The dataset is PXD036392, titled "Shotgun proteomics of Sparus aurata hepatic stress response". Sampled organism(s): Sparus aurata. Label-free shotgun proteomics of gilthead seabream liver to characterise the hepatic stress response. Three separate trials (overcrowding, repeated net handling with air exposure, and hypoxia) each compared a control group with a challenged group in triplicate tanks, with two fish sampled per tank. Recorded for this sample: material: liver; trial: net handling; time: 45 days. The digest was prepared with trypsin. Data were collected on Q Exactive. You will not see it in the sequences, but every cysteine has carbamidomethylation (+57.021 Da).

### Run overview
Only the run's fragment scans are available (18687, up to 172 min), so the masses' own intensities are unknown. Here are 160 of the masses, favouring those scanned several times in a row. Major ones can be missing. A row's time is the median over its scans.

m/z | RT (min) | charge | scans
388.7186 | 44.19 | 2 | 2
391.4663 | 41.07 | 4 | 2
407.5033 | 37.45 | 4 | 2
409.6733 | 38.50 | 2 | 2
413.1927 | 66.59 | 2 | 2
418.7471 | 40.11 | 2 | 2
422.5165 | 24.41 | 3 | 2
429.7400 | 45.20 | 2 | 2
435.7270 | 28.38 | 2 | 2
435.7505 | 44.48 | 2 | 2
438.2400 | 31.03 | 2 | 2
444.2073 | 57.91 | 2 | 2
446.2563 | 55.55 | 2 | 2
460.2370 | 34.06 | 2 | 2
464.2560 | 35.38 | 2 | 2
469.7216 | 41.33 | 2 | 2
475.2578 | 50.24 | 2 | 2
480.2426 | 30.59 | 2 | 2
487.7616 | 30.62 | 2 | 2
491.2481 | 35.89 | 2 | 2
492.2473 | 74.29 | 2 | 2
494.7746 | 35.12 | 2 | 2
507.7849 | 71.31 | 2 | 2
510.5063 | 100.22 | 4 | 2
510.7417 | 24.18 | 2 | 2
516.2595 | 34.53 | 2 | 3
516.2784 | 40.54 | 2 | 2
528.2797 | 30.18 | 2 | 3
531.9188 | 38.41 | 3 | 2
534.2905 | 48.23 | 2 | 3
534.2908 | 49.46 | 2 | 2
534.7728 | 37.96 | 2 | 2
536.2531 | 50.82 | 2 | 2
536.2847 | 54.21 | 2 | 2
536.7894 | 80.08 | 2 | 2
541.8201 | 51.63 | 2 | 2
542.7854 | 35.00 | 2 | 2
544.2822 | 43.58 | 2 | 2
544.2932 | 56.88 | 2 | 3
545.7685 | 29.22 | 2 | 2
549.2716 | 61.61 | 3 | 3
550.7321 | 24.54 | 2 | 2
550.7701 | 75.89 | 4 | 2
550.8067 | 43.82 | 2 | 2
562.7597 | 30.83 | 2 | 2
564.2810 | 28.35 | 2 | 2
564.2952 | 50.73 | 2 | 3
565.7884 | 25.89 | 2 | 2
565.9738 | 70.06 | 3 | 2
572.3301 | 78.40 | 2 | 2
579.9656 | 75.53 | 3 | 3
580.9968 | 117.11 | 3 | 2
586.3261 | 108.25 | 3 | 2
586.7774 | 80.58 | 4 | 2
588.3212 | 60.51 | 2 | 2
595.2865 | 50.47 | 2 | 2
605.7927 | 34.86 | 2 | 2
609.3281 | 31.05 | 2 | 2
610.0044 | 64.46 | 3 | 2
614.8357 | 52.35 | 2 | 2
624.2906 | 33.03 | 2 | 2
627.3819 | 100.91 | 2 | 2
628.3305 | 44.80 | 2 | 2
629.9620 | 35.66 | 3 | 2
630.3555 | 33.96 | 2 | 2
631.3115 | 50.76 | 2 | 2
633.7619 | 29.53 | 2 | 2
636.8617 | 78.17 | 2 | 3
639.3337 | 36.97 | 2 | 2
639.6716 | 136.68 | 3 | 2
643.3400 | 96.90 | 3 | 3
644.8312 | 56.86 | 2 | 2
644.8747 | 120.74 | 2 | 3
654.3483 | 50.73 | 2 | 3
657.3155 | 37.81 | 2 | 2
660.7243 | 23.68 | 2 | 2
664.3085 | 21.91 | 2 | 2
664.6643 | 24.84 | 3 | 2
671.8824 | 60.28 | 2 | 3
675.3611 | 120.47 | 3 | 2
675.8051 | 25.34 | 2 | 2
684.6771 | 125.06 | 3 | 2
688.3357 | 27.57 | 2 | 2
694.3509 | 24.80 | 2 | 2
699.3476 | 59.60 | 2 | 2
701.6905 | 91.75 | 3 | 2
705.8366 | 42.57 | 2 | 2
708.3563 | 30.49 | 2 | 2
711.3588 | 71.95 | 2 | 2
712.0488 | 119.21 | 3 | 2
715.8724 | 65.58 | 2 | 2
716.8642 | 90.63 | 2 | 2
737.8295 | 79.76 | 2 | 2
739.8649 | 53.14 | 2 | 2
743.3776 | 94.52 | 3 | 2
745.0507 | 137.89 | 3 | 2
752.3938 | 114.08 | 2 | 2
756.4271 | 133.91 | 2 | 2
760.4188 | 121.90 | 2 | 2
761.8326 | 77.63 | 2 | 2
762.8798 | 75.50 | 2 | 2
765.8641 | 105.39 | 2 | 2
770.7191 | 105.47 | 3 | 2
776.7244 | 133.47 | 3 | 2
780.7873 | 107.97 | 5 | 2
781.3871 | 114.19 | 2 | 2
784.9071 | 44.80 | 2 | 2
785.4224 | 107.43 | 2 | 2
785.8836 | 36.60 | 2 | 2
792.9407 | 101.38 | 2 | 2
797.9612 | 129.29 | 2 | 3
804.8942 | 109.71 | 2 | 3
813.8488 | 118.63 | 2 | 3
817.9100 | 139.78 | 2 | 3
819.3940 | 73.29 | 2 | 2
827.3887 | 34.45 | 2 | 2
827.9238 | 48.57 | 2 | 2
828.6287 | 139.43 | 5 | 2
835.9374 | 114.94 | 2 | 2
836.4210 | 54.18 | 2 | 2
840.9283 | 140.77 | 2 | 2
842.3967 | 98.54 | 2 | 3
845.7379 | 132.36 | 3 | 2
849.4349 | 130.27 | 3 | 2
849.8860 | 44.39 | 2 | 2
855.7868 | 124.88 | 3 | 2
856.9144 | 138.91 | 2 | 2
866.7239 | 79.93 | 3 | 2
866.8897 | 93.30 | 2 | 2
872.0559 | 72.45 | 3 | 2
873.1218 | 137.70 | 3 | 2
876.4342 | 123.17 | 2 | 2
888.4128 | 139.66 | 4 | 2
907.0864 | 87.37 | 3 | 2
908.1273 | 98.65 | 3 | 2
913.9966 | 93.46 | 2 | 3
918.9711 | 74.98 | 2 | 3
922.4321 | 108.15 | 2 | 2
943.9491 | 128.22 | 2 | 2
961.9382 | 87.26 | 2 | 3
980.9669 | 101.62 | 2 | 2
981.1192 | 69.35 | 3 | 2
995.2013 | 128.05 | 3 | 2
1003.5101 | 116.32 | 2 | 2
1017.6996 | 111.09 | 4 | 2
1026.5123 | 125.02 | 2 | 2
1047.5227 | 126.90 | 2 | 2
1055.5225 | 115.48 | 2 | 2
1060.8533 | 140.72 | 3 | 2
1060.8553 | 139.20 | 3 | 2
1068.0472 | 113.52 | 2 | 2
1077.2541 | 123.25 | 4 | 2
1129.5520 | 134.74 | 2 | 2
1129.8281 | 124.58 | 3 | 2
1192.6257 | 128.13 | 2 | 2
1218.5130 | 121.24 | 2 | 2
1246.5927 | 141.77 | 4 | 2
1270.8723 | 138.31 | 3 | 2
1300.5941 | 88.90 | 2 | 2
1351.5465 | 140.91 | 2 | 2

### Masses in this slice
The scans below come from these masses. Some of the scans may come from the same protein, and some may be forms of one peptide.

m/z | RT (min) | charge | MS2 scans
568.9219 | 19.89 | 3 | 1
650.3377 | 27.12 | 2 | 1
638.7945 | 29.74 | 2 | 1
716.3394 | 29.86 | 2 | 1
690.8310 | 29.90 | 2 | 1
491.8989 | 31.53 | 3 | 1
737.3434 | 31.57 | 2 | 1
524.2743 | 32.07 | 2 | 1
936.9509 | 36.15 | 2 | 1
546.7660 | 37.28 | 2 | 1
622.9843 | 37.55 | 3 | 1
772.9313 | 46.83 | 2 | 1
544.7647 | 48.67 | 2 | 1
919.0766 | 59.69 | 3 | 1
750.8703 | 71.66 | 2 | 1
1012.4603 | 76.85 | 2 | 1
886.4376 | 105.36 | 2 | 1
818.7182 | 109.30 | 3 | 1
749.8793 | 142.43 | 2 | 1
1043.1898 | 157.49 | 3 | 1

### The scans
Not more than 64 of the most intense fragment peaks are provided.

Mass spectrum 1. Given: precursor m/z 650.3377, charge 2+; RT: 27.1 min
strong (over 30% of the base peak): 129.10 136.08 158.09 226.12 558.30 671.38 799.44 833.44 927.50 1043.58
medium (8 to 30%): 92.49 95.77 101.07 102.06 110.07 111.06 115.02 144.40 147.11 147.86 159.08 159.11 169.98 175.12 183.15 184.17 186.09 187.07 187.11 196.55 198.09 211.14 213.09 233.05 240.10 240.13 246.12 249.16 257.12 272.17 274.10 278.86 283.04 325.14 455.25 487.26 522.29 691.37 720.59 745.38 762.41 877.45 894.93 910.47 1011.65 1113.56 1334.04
Possible identities:
1. VSGEQQLANTPR [99%]
Fragment assignments:
  101.07 Q immonium
  102.06 E immonium
  158.09 y_1-NH3
  159.11 a_2
  175.12 y_1
  187.11 b_2
  226.12 b_3-H2O
  272.17 y_2
  274.10 internal-SGE
  455.25 y_8-H2O 2+
  487.26 y_4
  558.30 y_5
  671.38 y_6
  799.44 y_7
  910.47 y_8-NH3
  927.50 y_8
  1113.56 y_10
Further peaks fit a co-eluting peptide: KEPIAAASSSALR (2+, m/z 650.86): y_7 691.37, y_8 762.41, y_9 833.44, y_11 1043.58

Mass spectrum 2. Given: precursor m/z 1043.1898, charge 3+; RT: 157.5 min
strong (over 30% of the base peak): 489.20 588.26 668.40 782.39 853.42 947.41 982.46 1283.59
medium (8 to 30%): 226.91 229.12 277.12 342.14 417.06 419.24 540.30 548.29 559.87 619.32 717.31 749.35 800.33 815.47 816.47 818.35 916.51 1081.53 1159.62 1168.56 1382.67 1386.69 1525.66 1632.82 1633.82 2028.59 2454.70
Possible identities:
1. (pyro)-QTFEVETFKPLTVEIVDSVEAYAEMLR [99%]
Fragment assignments:
  229.12 internal-EV
  277.12 internal-FE
  342.14 b_3-H2O
  419.24 y_3
  489.20 b_4
  540.30 internal-PLTVE
  548.29 y_4
  588.26 b_5
  619.32 y_5
  717.31 b_6
  782.39 y_6
  818.35 b_7
  853.42 y_7
  947.41 b_8-H2O
  982.46 y_8
  1081.53 y_9
  1168.56 y_10
  1283.59 y_11
  1382.67 y_12
  1386.69 b_12-H2O
  1632.82 b_14
  1633.82 b_14 isotope

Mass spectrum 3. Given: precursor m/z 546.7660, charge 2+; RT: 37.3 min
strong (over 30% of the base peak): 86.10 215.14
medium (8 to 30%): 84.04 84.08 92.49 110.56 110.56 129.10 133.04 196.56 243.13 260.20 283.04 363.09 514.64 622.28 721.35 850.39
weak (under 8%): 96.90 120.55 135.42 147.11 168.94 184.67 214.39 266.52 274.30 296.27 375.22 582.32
Possible identities:
1. LEEVCSDLK [99%]
Fragment assignments:
  84.04 E-H2O immonium
  84.08 K-NH3 immonium
  86.10 L/I immonium
  129.10 y_1-H2O
  133.04 C(cam) immonium
  147.11 y_1
  215.14 a_2
  243.13 b_2
  260.20 y_2
  363.09 internal-CSD
  375.22 y_3
  622.28 y_5
  721.35 y_6
  850.39 y_7

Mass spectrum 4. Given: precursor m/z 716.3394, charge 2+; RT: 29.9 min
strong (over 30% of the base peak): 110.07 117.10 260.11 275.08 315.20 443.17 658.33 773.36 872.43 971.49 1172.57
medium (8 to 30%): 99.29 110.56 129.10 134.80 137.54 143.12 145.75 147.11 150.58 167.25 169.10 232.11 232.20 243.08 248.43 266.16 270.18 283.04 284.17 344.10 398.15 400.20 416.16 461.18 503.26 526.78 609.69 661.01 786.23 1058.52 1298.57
Possible identities:
1. VCNSVVDTCLHK [99%]
Fragment assignments:
  110.07 H immonium
  129.10 y_1-H2O
  147.11 y_1
  232.11 a_2
  260.11 b_2
  266.16 y_2-H2O
  275.08 internal-CN
  284.17 y_2
  443.17 b_4-H2O
  461.18 b_4
  658.33 y_5
  773.36 y_6
  872.43 y_7
  971.49 y_8
  1058.52 y_9
  1172.57 y_10

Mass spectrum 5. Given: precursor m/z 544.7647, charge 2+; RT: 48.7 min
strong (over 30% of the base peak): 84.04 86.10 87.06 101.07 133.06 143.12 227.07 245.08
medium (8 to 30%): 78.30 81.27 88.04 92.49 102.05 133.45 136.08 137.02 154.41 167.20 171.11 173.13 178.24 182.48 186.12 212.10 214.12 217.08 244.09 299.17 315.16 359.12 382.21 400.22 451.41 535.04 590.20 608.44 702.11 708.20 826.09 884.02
Possible identities: no reliable match

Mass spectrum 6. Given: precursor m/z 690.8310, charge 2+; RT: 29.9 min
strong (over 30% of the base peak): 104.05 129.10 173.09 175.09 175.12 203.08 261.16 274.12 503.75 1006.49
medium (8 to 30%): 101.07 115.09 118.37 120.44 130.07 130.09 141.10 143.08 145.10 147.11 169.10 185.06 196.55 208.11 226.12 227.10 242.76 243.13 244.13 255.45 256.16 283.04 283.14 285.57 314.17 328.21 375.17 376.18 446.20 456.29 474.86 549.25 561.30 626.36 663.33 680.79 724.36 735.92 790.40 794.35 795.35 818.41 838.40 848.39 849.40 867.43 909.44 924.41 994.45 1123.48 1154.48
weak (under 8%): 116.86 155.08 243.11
Possible identities:
1. MAATPANYGNSGVK [99%]
Fragment assignments:
  104.05 M immonium
  115.09 internal-AA-CO
  129.10 y_1-H2O
  130.09 y_1-NH3
  141.10 internal-PA-CO
  143.08 internal-AA
  145.10 internal-AT-CO
  147.11 y_1
  155.08 internal-AT-H2O
  169.10 internal-PA
  173.09 internal-AT
  175.09 a_2
  203.08 b_2
  226.12 internal-AAT-H2O
  244.13 internal-AAT
  274.12 b_3
  283.14 internal-PAN
  375.17 b_4
  446.20 internal-PANY
  503.75 y_10 2+
  561.30 y_6
  724.36 y_7
  838.40 y_8
  909.44 y_9
  1006.49 y_10

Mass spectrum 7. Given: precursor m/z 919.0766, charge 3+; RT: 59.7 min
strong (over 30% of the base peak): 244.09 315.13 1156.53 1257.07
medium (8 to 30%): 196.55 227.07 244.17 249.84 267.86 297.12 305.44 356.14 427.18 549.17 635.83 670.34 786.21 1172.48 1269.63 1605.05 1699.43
Possible identities:
1. DQASPEETSTTAHMLPCTQPAEEPK [90%]
Fragment assignments:
  227.07 b_2-NH3
  244.09 b_2
  244.17 y_2
  297.12 b_3-H2O
  315.13 b_3
  356.14 internal-PEE
  427.18 internal-PAEE
  670.34 y_6
  1156.53 y_10

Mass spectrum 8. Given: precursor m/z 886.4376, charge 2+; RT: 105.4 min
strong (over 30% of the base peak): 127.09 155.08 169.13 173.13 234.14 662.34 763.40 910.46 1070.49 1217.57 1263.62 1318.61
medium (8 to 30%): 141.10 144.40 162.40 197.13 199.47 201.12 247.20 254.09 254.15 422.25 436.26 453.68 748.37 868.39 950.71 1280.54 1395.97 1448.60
Possible identities:
1. SIGPVTFCFTGTGNVSK [99%]
Fragment assignments:
  127.09 internal-GP-CO
  155.08 internal-GP
  169.13 internal-PV-CO
  173.13 a_2
  197.13 internal-PV
  201.12 b_2
  234.14 y_2
  254.15 internal-GPV
  436.26 b_5-H2O
  662.34 y_7
  763.40 y_8
  910.46 y_9
  1070.49 y_10
  1217.57 y_11
  1318.61 y_12

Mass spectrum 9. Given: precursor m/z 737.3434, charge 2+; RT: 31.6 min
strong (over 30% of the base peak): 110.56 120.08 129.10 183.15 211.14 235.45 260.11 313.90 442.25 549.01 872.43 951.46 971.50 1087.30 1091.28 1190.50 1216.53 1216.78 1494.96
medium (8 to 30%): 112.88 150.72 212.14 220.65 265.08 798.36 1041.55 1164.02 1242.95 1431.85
Possible identities:
1. VCNEVVDTCLHK [90%]
Fragment assignments:
  129.10 y_1-H2O
  260.11 b_2
  798.36 b_7-H2O
  872.43 y_7
  971.50 y_8
  1190.50 b_10

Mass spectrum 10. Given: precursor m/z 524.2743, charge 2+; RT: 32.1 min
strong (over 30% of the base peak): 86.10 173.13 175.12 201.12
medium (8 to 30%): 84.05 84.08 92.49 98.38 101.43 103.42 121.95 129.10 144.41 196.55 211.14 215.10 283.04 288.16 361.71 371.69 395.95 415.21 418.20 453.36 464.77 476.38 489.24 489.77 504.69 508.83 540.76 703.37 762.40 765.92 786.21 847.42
Possible identities:
1. SLSGTLAQDR [99%]
Fragment assignments:
  84.05 Q-NH3 immonium
  86.10 L/I immonium
  173.13 a_2
  175.12 y_1
  201.12 b_2
  288.16 b_3
  371.69 y_7-H2O 2+
  415.21 y_8-H2O 2+
  418.20 y_3
  489.24 y_4
  703.37 y_6
  847.42 y_8

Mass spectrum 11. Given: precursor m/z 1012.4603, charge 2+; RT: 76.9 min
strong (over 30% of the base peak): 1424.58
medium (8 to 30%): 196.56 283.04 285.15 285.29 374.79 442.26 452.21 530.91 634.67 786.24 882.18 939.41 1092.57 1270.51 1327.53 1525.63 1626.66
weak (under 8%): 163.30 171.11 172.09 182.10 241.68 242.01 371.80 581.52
Possible identities:
1. GLNLTTPGESDGFCANSQR [90%]
Fragment assignments:
  171.11 b_2
  285.15 b_3
  442.26 internal-LNLT
  939.41 y_8
  1270.51 y_11
  1327.53 y_12
  1424.58 y_13
  1525.63 y_14

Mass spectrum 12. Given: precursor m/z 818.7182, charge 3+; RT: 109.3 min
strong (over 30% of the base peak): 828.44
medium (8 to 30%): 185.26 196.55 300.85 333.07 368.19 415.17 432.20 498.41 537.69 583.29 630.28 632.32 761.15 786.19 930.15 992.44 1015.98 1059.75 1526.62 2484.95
Possible identities:
1. THFSGVSFEYEGDAVPVLSPCR [60%]
2. other [40%]
Fragment assignments:
  415.17 y_3-NH3
  432.20 y_3
  632.32 y_5
  828.44 y_7
  992.44 b_9

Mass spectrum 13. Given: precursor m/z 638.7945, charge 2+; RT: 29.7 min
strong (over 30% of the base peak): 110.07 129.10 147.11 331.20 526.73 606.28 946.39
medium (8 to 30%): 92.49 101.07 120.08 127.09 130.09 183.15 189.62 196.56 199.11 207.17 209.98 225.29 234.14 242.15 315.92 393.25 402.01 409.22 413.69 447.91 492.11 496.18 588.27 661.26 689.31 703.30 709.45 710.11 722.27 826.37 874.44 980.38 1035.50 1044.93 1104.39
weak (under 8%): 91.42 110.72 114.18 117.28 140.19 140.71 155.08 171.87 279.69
Possible identities:
1. (pyro)-QLPEHDQDPSK [99%]
Fragment assignments:
  101.07 Q immonium
  110.07 H immonium
  129.10 y_1-H2O
  130.09 y_1-NH3
  147.11 y_1
  234.14 y_2
  331.20 y_3
  413.69 y_7 2+
  496.18 internal-HDQD
  526.73 y_9 2+
  588.27 b_5
  689.31 y_6
  703.30 b_6
  722.27 internal-PEHDQD
  826.37 y_7
  946.39 b_8

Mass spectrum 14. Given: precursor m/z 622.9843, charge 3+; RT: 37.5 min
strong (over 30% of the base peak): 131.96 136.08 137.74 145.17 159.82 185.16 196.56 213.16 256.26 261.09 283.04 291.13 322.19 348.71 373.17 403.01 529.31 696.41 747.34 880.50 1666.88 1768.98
Possible identities:
1. VLMEEGAGAEPSPAGARPK [60%]
2. other [40%]
Fragment assignments:
  185.16 a_2
  213.16 b_2
  348.71 y_7 2+
  696.41 y_7
  880.50 y_9

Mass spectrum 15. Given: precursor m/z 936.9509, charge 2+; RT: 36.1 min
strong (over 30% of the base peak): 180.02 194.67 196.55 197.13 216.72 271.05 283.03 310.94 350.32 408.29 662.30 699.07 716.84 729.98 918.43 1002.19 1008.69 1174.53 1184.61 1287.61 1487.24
Possible identities:
1. QLDQTLQQQQEAEGEK [90%]
Fragment assignments:
  662.30 y_6
  918.43 y_8
  1174.53 y_10
  1287.61 y_11

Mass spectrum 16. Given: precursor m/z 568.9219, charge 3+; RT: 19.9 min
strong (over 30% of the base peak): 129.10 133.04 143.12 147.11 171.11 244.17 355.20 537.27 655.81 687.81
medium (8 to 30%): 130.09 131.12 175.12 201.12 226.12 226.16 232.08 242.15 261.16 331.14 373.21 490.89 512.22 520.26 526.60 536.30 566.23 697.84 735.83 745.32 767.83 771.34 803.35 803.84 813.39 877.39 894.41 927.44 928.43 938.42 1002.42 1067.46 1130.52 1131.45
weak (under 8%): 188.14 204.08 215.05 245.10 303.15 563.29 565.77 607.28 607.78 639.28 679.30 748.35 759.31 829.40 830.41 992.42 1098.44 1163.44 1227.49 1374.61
Possible identities:
1. VACPM(ox)QTRPCDEPK [99%]
Fragment assignments:
  129.10 y_1-H2O
  130.09 y_1-NH3
  133.04 C(cam) immonium
  143.12 a_2
  147.11 y_1
  171.11 b_2
  204.08 internal-AC-CO
  226.16 y_2-H2O
  232.08 internal-AC
  244.17 y_2
  245.10 internal-PM(ox)
  303.15 a_3
  331.14 b_3
  355.20 y_3-H2O
  373.21 y_3
  512.22 y_12 3+
  565.77 y_9 2+
  607.28 y_10-CH4SO 2+
  607.78 y_10-CH4SO 2+ isotope
  639.28 y_10 2+
  655.81 y_11-CH4SO 2+
  679.30 y_11-NH3 2+
  687.81 y_11 2+
  735.83 y_12-CH4SO 2+
  745.32 y_6
  759.31 y_12-NH3 2+
  767.83 y_12 2+
  771.34 y_13-CH4SO 2+
  803.35 y_13 2+
  803.84 y_13 2+ isotope
  1130.52 y_9
  1374.61 y_11

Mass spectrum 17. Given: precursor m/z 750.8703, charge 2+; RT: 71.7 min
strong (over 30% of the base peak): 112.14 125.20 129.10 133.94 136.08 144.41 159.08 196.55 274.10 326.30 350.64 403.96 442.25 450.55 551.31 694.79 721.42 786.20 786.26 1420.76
Possible identities:
1. ASDYTNQGLQYLK [90%]
Fragment assignments:
  129.10 y_1-H2O
  136.08 Y immonium
  159.08 b_2
  274.10 b_3
  551.31 y_4
  721.42 y_6

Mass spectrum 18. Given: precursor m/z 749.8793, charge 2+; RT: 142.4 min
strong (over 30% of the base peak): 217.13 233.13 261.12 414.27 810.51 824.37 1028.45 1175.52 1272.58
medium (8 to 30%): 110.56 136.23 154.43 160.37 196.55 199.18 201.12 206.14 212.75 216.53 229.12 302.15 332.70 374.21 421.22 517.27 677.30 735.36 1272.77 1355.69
Possible identities:
1. ILPFGFFCGVGER [99%]
Fragment assignments:
  199.18 a_2
  302.15 internal-PFG
  517.27 y_5
  677.30 y_6
  824.37 y_7
  1028.45 y_9
  1175.52 y_10
  1272.58 y_11

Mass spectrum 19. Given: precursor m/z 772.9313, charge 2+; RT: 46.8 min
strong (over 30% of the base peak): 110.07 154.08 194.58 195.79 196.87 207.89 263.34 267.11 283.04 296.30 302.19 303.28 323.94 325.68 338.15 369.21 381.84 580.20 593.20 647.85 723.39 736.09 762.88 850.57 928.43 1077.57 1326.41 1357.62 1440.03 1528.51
Possible identities:
1. VPTAVGAAVTYSRPR [60%]
2. other [40%]
Fragment assignments:
  369.21 b_4
  723.39 y_14 2+
  1077.57 y_10

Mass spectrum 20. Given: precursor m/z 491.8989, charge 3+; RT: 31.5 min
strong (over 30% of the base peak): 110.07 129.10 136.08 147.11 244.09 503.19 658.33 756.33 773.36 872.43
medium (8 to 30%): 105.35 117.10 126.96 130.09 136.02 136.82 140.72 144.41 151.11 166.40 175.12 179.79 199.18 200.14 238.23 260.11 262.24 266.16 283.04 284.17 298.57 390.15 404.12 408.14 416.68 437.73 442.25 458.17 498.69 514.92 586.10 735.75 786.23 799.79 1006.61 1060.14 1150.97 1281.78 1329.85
Possible identities:
1. VCNEVVDTCLHK [99%]
Fragment assignments:
  110.07 H immonium
  129.10 y_1-H2O
  130.09 y_1-NH3
  147.11 y_1
  260.11 b_2
  266.16 y_2-H2O
  284.17 y_2
  404.12 internal-CNE
  503.19 b_4
  658.33 y_5
  756.33 y_6-NH3
  773.36 y_6
  872.43 y_7

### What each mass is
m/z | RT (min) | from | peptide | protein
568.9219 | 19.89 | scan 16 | VACPM(ox)QTRPCDEPK | Flavin-containing monooxygenase (A0A671V067)
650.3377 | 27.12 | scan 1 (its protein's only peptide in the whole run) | VSGEQQLANTPR | DGAT1 (rests on one peptide)
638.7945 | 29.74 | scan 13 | (pyro)-QLPEHDQDPSK | TES
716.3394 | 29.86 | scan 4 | VCNSVVDTCLHK | ppm1bb
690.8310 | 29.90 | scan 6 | MAATPANYGNSGVK | SCFD1
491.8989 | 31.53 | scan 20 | VCNEVVDTCLHK | a variant or close relative of ppm1bb
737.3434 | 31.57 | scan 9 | VCNEVVDTCLHK | a variant or close relative of ppm1bb
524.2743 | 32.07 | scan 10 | SLSGTLAQDR | Plakophilin 3b (A0A671UC39)
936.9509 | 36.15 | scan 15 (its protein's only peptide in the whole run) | QLDQTLQQQQEAEGEK | PTPN6 (rests on one peptide)
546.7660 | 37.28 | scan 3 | LEEVCSDLK | Ribosome binding protein 1b (A0A671V3Q8)
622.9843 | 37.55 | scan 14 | VLMEEGAGAEPSPAGARPK (uncertain) | SCFD1, if the peptide is right
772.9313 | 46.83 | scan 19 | VPTAVGAAVTYSRPR (uncertain) | ATP5L, if the peptide is right
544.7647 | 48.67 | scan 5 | unlabelled | -
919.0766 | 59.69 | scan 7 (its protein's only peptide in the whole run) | DQASPEETSTTAHMLPCTQPAEEPK | SLC16A2 (rests on one peptide)
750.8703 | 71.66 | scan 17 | ASDYTNQGLQYLK | MICOS13
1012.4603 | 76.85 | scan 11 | GLNLTTPGESDGFCANSQR | CORO7
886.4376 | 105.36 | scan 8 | SIGPVTFCFTGTGNVSK | AASS
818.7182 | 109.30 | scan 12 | THFSGVSFEYEGDAVPVLSPCR (uncertain) | UQCRC1, if the peptide is right
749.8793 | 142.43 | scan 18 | ILPFGFFCGVGER | Flavin-containing monooxygenase (A0A671V067)
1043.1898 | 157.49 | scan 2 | (pyro)-QTFEVETFKPLTVEIVDSVEAYAEMLR | efcab7

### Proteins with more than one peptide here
- Scans 4, 9 and 20: 2 peptides of Protein phosphatase 1B (ppm1bb, A0A671YX04) or of its close relatives.
- Scans 16 and 18: 2 peptides of Flavin-containing monooxygenase (LOC115592073, A0A671V067). These scans cover residues 246-258 and 495-508 of its 556 residues.